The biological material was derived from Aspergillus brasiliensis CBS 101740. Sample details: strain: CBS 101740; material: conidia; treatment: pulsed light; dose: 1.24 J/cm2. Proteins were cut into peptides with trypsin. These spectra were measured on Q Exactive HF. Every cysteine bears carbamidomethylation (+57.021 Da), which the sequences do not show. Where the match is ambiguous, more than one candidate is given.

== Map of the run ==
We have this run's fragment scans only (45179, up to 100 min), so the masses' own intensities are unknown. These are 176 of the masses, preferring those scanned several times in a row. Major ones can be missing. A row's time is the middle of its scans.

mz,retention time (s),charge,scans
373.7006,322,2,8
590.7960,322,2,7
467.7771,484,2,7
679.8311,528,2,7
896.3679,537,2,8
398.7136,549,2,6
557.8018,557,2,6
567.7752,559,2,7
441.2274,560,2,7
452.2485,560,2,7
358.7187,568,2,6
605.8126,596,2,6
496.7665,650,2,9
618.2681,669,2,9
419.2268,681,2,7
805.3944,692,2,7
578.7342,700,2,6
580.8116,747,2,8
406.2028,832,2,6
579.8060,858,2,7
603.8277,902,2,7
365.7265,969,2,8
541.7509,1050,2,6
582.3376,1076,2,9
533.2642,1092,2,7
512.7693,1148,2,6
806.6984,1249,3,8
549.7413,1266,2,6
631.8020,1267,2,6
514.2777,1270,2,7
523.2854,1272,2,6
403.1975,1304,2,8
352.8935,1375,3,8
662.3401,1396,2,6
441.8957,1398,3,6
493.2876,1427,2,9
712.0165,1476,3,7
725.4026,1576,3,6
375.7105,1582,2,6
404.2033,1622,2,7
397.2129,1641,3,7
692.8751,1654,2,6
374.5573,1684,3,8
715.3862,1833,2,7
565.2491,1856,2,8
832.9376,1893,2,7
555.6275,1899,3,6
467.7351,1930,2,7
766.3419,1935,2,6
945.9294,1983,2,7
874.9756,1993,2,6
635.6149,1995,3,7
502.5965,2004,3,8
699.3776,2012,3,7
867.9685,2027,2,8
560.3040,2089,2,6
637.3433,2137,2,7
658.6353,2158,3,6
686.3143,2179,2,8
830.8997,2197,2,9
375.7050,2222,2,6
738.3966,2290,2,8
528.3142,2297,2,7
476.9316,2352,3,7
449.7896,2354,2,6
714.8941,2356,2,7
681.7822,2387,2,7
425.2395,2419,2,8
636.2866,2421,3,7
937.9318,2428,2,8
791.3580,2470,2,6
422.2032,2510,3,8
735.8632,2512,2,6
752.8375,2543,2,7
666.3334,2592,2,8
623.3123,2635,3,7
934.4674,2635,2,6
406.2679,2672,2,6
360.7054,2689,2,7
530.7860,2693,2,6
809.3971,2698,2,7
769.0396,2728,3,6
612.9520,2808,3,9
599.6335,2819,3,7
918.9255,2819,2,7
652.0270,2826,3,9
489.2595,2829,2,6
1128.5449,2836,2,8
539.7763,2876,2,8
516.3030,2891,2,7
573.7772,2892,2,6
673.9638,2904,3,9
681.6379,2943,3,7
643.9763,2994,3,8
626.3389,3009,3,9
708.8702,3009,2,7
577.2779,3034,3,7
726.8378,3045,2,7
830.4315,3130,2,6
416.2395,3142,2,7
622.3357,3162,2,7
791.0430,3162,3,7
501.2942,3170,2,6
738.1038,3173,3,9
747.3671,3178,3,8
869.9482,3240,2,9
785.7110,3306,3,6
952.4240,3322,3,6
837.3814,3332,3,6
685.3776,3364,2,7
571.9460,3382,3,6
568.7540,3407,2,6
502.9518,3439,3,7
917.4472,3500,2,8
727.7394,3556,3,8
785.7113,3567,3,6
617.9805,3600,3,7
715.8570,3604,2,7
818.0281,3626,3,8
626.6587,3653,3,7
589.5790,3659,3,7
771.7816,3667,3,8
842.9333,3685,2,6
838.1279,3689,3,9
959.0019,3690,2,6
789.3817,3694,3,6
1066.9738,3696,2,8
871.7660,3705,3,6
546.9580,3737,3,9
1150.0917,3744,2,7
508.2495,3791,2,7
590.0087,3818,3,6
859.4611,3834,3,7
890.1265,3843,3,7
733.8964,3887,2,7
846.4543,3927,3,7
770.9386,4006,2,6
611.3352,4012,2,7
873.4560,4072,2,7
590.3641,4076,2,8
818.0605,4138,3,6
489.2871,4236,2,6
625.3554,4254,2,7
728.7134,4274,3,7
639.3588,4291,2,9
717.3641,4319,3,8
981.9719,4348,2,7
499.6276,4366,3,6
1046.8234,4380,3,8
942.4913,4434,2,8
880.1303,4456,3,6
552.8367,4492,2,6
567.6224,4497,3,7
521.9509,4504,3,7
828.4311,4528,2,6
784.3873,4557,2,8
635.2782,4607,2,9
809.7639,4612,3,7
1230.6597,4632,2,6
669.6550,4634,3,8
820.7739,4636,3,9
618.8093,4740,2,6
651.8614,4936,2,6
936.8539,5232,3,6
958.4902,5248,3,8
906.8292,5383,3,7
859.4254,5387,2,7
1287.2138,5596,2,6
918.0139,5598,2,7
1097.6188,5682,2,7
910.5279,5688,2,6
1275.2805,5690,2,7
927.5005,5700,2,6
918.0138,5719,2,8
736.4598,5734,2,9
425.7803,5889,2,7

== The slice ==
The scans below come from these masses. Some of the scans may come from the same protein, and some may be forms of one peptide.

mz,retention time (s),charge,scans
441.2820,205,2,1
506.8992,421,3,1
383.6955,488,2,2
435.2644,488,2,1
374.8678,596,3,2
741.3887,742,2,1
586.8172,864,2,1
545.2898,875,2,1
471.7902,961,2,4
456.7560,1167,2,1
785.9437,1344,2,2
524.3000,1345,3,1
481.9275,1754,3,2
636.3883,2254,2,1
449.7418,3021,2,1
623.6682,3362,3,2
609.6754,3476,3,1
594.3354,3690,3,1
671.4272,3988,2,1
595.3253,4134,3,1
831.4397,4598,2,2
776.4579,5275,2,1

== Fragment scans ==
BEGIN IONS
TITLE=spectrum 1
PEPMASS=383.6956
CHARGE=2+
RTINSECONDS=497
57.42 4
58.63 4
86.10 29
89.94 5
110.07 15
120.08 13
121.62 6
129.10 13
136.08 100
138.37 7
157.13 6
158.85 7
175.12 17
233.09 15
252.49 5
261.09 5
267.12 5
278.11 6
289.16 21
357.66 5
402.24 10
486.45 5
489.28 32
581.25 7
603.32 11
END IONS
What it could be: {"YSGGNLR": "35%", "something unlisted": "65%"}
From: Sphingomyelin phosphodiesterase (ASPBRDRAFT_112481, A0A1L9V0N5), if the peptide is right
Ion assignments: 175.12 = y1; 402.24 = y3; 603.32 = y6; 233.09 = b2-H2O; 86.10 = L/I immonium; 136.08 = Y immonium

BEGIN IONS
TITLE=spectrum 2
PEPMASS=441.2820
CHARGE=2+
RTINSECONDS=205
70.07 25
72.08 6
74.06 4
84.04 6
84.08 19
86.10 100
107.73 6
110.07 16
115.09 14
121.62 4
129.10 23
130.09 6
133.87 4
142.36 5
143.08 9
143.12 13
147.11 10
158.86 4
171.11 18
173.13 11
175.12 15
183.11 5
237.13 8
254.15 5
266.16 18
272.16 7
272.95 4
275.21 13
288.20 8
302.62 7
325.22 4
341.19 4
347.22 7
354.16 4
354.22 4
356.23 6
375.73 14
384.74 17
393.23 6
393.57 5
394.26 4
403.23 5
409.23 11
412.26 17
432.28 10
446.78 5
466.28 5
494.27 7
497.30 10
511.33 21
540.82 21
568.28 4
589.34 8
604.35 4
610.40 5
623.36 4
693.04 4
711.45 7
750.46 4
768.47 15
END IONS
What it could be: {"LGTVVHKK": "99%"}
From: 60S ribosomal protein L7A (ASPBRDRAFT_73682, A0A1L9UNP3)
Ion assignments: 147.11 = y1; 275.21 = y2; 412.26 = y3; 511.33 = y4; 610.40 = y5; 711.45 = y6; 356.23 = y6++; 768.47 = y7; 384.74 = y7++; 171.11 = b2; 272.16 = b3; 129.10 = y1-H2O; 130.09 = y1-NH3; 394.26 = y3-H2O; 347.22 = y6-H2O++; 750.46 = y7-H2O; 375.73 = y7-H2O++; 254.15 = b3-H2O; 589.34 = b6-H2O; 143.12 = a2; 432.28 = precursor-H2O++; 237.13 = internal VH; 266.16 = internal HK; 72.08 = V immonium; 74.06 = T immonium; 84.08 = K-NH3 immonium; 86.10 = L/I immonium; 110.07 = H immonium

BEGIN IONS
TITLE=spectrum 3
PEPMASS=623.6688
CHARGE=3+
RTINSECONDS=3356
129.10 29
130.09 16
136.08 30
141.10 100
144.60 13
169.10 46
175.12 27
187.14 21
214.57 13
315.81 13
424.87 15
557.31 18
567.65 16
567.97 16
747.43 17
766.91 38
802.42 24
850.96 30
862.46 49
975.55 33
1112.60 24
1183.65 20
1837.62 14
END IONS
What it could be: unassigned

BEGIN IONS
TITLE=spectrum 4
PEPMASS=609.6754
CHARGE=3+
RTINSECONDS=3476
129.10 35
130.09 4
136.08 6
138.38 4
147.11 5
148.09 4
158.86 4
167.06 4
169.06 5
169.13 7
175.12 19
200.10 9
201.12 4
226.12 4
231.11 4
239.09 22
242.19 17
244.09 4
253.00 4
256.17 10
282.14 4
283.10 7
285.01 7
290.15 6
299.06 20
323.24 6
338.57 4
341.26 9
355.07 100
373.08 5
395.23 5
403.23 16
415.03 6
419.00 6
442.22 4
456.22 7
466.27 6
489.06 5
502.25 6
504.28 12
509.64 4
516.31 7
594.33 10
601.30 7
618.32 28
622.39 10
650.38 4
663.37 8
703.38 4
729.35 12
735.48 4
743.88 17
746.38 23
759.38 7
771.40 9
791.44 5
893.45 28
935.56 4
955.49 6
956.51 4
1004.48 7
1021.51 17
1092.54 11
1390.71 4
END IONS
What it could be: {"LKVPPSIAQFQNTLDR": "99%"}
From: 60S ribosomal protein L7A (ASPBRDRAFT_73682, A0A1L9UNP3)
Ion assignments: 175.12 = y1; 290.15 = y2; 403.23 = y3; 504.28 = y4; 618.32 = y5; 746.38 = y6; 893.45 = y7; 1021.51 = y8; 1092.54 = y9; 743.88 = y13++; 242.19 = b2; 341.26 = b3; 622.39 = b6; 735.48 = b7; 601.30 = y5-NH3; 729.35 = y6-NH3; 1004.48 = y8-NH3; 502.25 = y8-H2O++; 323.24 = b3-H2O; 282.14 = internal PPS; 466.27 = internal PPSIA; 594.33 = internal PPSIAQ

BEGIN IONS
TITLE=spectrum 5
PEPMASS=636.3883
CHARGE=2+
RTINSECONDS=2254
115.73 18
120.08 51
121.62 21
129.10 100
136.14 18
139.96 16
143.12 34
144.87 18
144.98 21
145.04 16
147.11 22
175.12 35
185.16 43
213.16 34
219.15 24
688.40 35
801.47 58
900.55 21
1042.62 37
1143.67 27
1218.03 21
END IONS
What it could be: {"KTAAVLALTEVR": "99%"}
From: 60S ribosomal protein L7A (ASPBRDRAFT_73682, A0A1L9UNP3)
Ion assignments: 175.12 = y1; 688.40 = y6; 801.47 = y7; 900.55 = y8; 1042.62 = y10; 1143.67 = y11

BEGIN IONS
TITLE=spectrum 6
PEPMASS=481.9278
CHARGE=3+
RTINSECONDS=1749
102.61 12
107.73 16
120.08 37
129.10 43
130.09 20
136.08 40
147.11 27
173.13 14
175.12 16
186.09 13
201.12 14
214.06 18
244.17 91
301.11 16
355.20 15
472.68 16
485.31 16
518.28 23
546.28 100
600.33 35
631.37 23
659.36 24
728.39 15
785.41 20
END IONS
What it could be: {"ARNFGIGQDIQPK": "99%"}
From: 60S ribosomal protein L7A (ASPBRDRAFT_73682, A0A1L9UNP3)
Ion assignments: 147.11 = y1; 244.17 = y2; 485.31 = y4; 600.33 = y5; 728.39 = y6; 785.41 = y7; 546.28 = b5; 659.36 = b6; 129.10 = y1-H2O; 130.09 = y1-NH3; 355.20 = y3-NH3; 518.28 = a5; 631.37 = a6; 186.09 = internal GQ; 301.11 = internal GQD; 120.08 = F immonium

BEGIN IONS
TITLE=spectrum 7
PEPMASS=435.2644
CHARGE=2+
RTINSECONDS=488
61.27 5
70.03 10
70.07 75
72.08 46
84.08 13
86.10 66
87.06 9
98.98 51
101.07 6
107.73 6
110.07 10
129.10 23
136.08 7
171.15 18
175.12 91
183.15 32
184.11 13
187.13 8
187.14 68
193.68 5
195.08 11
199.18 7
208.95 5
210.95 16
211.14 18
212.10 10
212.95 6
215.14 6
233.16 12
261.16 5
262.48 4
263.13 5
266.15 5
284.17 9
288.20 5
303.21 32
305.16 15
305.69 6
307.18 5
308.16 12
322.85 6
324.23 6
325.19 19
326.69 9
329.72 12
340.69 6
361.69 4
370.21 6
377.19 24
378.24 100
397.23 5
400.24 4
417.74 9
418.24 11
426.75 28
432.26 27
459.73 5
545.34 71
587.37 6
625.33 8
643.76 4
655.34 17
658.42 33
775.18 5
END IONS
What it could be: {"NPLIEKR": "99%"}
From: 60S ribosomal protein L7A (ASPBRDRAFT_73682, A0A1L9UNP3)
Ion assignments: 175.12 = y1; 303.21 = y2; 432.26 = y3; 545.34 = y4; 658.42 = y5; 329.72 = y5++; 378.24 = y6++; 212.10 = b2; 325.19 = b3; 195.08 = b2-NH3; 307.18 = b3-H2O; 308.16 = b3-NH3; 87.06 = a1; 184.11 = a2; 426.75 = precursor-NH3++; 183.15 = internal PL-CO; 211.14 = internal PL; 324.23 = internal PLI; 70.07 = P immonium; 84.08 = K-NH3 immonium; 86.10 = L/I immonium

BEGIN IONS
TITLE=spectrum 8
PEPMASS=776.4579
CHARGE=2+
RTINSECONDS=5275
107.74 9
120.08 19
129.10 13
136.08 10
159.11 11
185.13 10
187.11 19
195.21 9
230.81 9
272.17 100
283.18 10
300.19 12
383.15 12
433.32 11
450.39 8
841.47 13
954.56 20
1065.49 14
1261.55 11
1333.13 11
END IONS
What it could be: {"SVLAQVLIEIVDPR": "90%"}
From: Nuclear pore complex protein (ASPBRDRAFT_149704, A0A1L9UQ88)
Ion assignments: 272.17 = y2; 841.47 = y7; 954.56 = y8; 187.11 = b2; 300.19 = b3; 159.11 = a2; 185.13 = internal LA

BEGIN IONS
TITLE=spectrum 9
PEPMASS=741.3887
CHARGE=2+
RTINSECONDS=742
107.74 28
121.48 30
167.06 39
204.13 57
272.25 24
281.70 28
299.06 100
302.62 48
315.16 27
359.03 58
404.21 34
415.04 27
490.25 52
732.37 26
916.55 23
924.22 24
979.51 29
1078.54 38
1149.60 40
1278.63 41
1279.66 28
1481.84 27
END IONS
What it could be: {"ERLHAEATAVAEGK": "85%", "something unlisted": "15%"}
From: 60S ribosomal protein L7A (ASPBRDRAFT_73682, A0A1L9UNP3)
Ion assignments: 204.13 = y2; 404.21 = y4; 979.51 = b9; 490.25 = b9++; 1078.54 = b10; 1149.60 = b11; 1278.63 = b12; 315.16 = y3-H2O; 732.37 = precursor-H2O++

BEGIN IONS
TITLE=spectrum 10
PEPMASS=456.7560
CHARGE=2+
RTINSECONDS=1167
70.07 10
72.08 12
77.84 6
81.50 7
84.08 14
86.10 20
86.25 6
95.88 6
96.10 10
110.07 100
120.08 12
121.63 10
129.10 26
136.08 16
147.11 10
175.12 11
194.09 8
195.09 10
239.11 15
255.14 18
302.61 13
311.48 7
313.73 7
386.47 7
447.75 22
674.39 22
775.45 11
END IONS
What it could be: {"HTFALAPR": "90%"}
From: Eukaryotic translation initiation factor 2A (ASPBRDRAFT_191577, A0A1L9V321)
Ion assignments: 175.12 = y1; 674.39 = y6; 775.45 = y7; 239.11 = b2; 255.14 = y2-NH3; 447.75 = precursor-H2O++; 70.07 = P immonium; 86.10 = L/I immonium; 110.07 = H immonium; 120.08 = F immonium

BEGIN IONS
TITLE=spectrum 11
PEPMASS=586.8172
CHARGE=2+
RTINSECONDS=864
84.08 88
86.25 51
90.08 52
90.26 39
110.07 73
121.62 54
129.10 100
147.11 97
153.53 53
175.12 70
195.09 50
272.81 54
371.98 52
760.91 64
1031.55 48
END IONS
What it could be: not identified

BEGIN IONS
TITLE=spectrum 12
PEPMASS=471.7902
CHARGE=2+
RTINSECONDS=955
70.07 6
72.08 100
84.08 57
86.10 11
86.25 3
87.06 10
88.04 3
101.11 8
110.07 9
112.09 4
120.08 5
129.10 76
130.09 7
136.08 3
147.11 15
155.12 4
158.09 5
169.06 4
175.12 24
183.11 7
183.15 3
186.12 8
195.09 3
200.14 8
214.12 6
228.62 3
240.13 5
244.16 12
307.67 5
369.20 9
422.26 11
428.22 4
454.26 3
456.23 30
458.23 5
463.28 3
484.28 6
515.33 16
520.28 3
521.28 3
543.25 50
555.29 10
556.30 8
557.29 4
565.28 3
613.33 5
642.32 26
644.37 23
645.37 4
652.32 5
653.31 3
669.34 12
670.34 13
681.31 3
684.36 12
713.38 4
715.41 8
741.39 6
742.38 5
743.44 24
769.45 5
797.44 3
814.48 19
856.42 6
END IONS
What it could be: {"KAVEGAIRV": "99%"}
From: 60S ribosomal protein L7A (ASPBRDRAFT_73682, A0A1L9UNP3)
Ion assignments: 515.33 = y5; 644.37 = y6; 743.44 = y7; 814.48 = y8; 200.14 = b2; 556.30 = b6; 797.44 = y8-NH3; 183.11 = b2-NH3; 101.11 = a1; 463.28 = precursor-NH3++; 72.08 = V immonium; 84.08 = K-NH3 immonium; 86.10 = L/I immonium; 112.09 = R-NH3 immonium

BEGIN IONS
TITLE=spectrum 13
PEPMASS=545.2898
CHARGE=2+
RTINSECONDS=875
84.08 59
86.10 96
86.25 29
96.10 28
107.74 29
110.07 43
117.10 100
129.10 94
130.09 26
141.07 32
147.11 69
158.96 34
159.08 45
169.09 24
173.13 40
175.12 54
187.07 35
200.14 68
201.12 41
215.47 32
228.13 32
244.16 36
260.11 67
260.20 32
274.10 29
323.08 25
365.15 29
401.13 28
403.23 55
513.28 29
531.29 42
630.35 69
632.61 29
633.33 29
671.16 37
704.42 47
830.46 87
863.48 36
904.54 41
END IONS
What it could be: {"VCSIVQGQAK": "95%"}
From: Enoyl reductase (ER) domain-containing protein (ASPBRDRAFT_60884, A0A1L9UZX6)
Ion assignments: 147.11 = y1; 403.23 = y4; 531.29 = y5; 630.35 = y6; 830.46 = y8; 260.11 = b2; 129.10 = y1-H2O; 130.09 = y1-NH3; 200.14 = y2-H2O; 201.12 = y2-NH3; 84.08 = K-NH3 immonium; 86.10 = L/I immonium

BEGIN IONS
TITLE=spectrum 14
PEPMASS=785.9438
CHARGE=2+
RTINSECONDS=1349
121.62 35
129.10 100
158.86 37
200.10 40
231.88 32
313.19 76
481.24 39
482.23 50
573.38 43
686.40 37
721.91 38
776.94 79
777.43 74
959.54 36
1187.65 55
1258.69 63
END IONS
What it could be: {"QALADLEEKGQIKK": "90%"}
From: 40S ribosomal protein S25 (ASPBRDRAFT_39634, A0A1L9US89)
Ion assignments: 573.38 = y5; 959.54 = y8; 1187.65 = y10; 1258.69 = y11; 686.40 = y12++; 721.91 = y13++; 200.10 = b2; 313.19 = b3; 129.10 = y1-H2O; 481.24 = b5-H2O; 482.23 = b5-NH3; 776.94 = precursor-H2O++; 777.43 = precursor-NH3++

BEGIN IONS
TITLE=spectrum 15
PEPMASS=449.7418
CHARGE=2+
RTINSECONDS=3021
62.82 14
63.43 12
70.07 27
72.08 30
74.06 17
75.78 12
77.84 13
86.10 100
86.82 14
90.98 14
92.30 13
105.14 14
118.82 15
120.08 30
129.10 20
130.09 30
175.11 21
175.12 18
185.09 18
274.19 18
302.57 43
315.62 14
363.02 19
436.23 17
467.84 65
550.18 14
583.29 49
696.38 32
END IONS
What it could be: {"TTIFNFR": "95%"}
From: Eukaryotic translation initiation factor 2A (ASPBRDRAFT_191577, A0A1L9V321)
Ion assignments: 175.12 = y1; 436.23 = y3; 583.29 = y4; 696.38 = y5; 185.09 = b2-H2O; 74.06 = a1; 175.11 = a2; 86.10 = L/I immonium; 120.08 = F immonium

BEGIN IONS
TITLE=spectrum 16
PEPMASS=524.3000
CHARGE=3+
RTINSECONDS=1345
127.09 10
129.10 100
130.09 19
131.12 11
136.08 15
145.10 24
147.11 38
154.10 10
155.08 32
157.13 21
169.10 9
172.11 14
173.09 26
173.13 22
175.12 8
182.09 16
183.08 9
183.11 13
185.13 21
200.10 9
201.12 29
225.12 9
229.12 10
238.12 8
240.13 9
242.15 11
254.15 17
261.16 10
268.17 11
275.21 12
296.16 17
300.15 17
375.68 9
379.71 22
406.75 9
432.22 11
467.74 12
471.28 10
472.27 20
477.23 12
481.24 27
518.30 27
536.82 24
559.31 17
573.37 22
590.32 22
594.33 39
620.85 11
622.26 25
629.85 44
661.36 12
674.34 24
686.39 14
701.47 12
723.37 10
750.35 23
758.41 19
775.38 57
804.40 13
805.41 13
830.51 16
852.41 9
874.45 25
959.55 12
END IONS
The same neutral mass as scan 14, in a different charge state and at about the same time. Recurring here: that scan's b2, y5, y8 and y12++.
What it could be: {"QALADLEEKGQIKK": "99%"}
From: 40S ribosomal protein S25 (ASPBRDRAFT_39634, A0A1L9US89)
Ion assignments: 147.11 = y1; 275.21 = y2; 573.37 = y5; 701.47 = y6; 830.51 = y7; 959.55 = y8; 536.82 = y9++; 594.33 = y10++; 629.85 = y11++; 686.39 = y12++; 200.10 = b2; 129.10 = y1-H2O; 130.09 = y1-NH3; 406.75 = y7-H2O++; 471.28 = y8-H2O++; 620.85 = y11-H2O++; 182.09 = b2-H2O; 183.08 = b2-NH3; 296.16 = b3-NH3; 481.24 = b5-H2O; 723.37 = b7-H2O; 852.41 = b8-H2O; 172.11 = a2; 518.30 = precursor-H2O+++; 300.15 = internal LAD
Apparently also in the isolation window: ATVTDSPLDK/2 at m/z 523.77, with 173.09 = b2; 472.27 = y4; 559.31 = y5; 674.34 = y6; 775.38 = y7; 874.45 = y8

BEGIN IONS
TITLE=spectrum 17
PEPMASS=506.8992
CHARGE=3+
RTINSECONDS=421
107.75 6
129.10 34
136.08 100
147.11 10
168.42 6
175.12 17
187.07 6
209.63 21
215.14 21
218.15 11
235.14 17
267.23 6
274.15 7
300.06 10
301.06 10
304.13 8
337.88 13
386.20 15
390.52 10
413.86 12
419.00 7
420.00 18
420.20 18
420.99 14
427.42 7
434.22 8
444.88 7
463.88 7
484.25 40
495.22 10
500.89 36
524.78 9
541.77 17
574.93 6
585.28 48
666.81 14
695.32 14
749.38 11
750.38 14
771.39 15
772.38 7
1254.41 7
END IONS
What it could be: {"EGYSDKYEESRR": "99%"}
From: 60S ribosomal protein L7A (ASPBRDRAFT_73682, A0A1L9UNP3)
Ion assignments: 175.12 = y1; 209.63 = y3++; 274.15 = y4++; 420.20 = y6++; 484.25 = y7++; 541.77 = y8++; 585.28 = y9++; 390.52 = y9+++; 666.81 = y10++; 444.88 = y10+++; 695.32 = y11++; 463.88 = y11+++; 187.07 = b2; 500.89 = precursor-H2O+++; 136.08 = Y immonium

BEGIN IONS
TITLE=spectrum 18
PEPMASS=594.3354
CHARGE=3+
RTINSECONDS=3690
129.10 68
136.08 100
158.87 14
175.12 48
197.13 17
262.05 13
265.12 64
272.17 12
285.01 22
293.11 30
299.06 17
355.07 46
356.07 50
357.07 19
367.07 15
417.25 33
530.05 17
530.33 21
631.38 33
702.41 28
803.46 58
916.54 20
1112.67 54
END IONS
What it could be: {"YEFTKPVITATLLER": "99%"}
From: Dolichyl-diphosphooligosaccharide--protein glycosyltransferase subunit 1 (ASPBRDRAFT_368215, A0A1L9UUP9)
Ion assignments: 175.12 = y1; 417.25 = y3; 530.33 = y4; 631.38 = y5; 702.41 = y6; 803.46 = y7; 916.54 = y8; 1112.67 = y10; 293.11 = b2; 265.12 = a2; 197.13 = internal PV; 136.08 = Y immonium

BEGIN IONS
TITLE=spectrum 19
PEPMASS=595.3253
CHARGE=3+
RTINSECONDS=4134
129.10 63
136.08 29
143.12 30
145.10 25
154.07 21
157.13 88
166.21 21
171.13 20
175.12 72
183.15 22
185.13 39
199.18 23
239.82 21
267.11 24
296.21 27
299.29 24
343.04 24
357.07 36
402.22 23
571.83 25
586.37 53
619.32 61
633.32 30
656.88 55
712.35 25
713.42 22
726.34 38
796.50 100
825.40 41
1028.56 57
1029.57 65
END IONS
What it could be: {"KLEDPEFEPLAQLVR": "90%"}
From: GYF domain-containing protein (ASPBRDRAFT_170594, A0A1L9UY81)
Ion assignments: 175.12 = y1; 586.37 = y5; 796.50 = y7; 712.35 = b6

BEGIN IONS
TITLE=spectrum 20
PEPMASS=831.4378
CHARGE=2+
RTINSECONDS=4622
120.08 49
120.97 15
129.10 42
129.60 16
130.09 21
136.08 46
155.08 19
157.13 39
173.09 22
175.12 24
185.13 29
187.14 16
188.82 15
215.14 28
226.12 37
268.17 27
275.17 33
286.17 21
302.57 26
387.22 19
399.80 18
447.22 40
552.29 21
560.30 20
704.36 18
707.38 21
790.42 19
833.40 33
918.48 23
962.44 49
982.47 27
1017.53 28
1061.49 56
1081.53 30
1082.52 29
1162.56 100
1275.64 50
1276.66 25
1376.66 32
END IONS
What it could be: {"TALTLTVEELTDEAR": "90%"}
From: Dolichyl-diphosphooligosaccharide--protein glycosyltransferase subunit 1 (ASPBRDRAFT_368215, A0A1L9UUP9)
Ion assignments: 175.12 = y1; 704.36 = y6; 833.40 = y7; 962.44 = y8; 1061.49 = y9; 1162.56 = y10; 1275.64 = y11; 173.09 = b2; 286.17 = b3; 387.22 = b4; 155.08 = b2-H2O; 268.17 = b3-H2O

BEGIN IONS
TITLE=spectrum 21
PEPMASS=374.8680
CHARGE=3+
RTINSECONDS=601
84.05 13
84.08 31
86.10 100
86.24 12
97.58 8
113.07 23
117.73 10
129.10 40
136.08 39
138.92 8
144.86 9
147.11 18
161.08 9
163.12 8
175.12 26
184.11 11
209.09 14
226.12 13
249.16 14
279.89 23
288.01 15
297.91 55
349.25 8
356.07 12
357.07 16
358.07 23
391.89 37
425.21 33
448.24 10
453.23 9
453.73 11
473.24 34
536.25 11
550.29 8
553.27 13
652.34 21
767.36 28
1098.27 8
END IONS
What it could be: {"LNKDVQSYR": "99%"}
From: 40S ribosomal protein S25 (ASPBRDRAFT_39634, A0A1L9US89)
Ion assignments: 175.12 = y1; 425.21 = y3; 553.27 = y4; 652.34 = y5; 767.36 = y6; 448.24 = y7++; 536.25 = y4-NH3; 84.05 = Q-NH3 immonium; 84.08 = K-NH3 immonium; 86.10 = L/I immonium; 136.08 = Y immonium

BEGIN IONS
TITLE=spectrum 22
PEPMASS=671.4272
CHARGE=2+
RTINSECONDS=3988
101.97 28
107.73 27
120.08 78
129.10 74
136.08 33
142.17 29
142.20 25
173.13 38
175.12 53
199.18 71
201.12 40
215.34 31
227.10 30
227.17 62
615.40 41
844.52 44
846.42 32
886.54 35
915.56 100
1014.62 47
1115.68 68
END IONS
What it could be: {"LITVATLVDRLK": "90%"}
From: 40S ribosomal protein S25 (ASPBRDRAFT_39634, A0A1L9US89)
Ion assignments: 844.52 = y7; 915.56 = y8; 1014.62 = y9; 1115.68 = y10; 227.17 = b2; 129.10 = y1-H2O; 199.18 = a2

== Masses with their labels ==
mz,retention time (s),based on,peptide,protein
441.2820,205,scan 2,LGTVVHKK,60S ribosomal protein L7A (A0A1L9UNP3)
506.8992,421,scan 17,EGYSDKYEESRR,60S ribosomal protein L7A (A0A1L9UNP3)
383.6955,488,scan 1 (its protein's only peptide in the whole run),YSGGNLR (only a guess),"Sphingomyelin phosphodiesterase (A0A1L9V0N5), if the peptide is right (rests on one peptide)"
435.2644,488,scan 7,NPLIEKR,60S ribosomal protein L7A (A0A1L9UNP3)
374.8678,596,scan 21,LNKDVQSYR,40S ribosomal protein S25 (A0A1L9US89)
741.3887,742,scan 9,ERLHAEATAVAEGK,60S ribosomal protein L7A (A0A1L9UNP3)
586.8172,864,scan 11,unknown,-
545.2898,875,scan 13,VCSIVQGQAK,Enoyl reductase (ER) domain-containing protein (A0A1L9UZX6)
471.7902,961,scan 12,KAVEGAIRV,60S ribosomal protein L7A (A0A1L9UNP3)
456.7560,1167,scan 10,HTFALAPR,Eukaryotic translation initiation factor 2A (A0A1L9V321)
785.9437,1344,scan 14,QALADLEEKGQIKK,40S ribosomal protein S25 (A0A1L9US89)
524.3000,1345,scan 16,QALADLEEKGQIKK,40S ribosomal protein S25 (A0A1L9US89)
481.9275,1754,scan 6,ARNFGIGQDIQPK,60S ribosomal protein L7A (A0A1L9UNP3)
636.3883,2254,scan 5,KTAAVLALTEVR,60S ribosomal protein L7A (A0A1L9UNP3)
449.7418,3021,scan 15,TTIFNFR,Eukaryotic translation initiation factor 2A (A0A1L9V321)
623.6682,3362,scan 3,unknown,-
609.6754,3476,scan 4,LKVPPSIAQFQNTLDR,60S ribosomal protein L7A (A0A1L9UNP3)
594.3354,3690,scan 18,YEFTKPVITATLLER,Dolichyl-diphosphooligosaccharide--protein glycosyltransferase subunit 1 (A0A1L9UUP9)
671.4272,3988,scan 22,LITVATLVDRLK,40S ribosomal protein S25 (A0A1L9US89)
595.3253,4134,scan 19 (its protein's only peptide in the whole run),KLEDPEFEPLAQLVR,GYF domain-containing protein (A0A1L9UY81) (rests on one peptide)
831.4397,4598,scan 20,TALTLTVEELTDEAR,Dolichyl-diphosphooligosaccharide--protein glycosyltransferase subunit 1 (A0A1L9UUP9)
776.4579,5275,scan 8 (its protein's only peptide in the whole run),SVLAQVLIEIVDPR,Nuclear pore complex protein (A0A1L9UQ88) (rests on one peptide)

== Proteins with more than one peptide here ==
- Scans 2, 4, 5, 6, 7, 9, 12 and 17: 8 peptides of 60S ribosomal protein L7A (ASPBRDRAFT_73682, A0A1L9UNP3). These scans cover residues 207-226, 252-267, 290-303, 369-387, 403-414 and 434-442 of its 442 residues.
- Scans 10 and 15: 2 peptides of Eukaryotic translation initiation factor 2A (ASPBRDRAFT_191577, A0A1L9V321). These scans cover residues 300-306 and 311-318 of its 673 residues.
- Scans 14, 16, 21 and 22: 3 peptides of 40S ribosomal protein S25 (ASPBRDRAFT_39634, A0A1L9US89). These scans cover residues 18-38 and 46-59 of its 87 residues.
- Scans 18 and 20: 2 peptides of Dolichyl-diphosphooligosaccharide--protein glycosyltransferase subunit 1 (ASPBRDRAFT_368215, A0A1L9UUP9). These scans cover residues 233-247 and 443-457 of its 469 residues.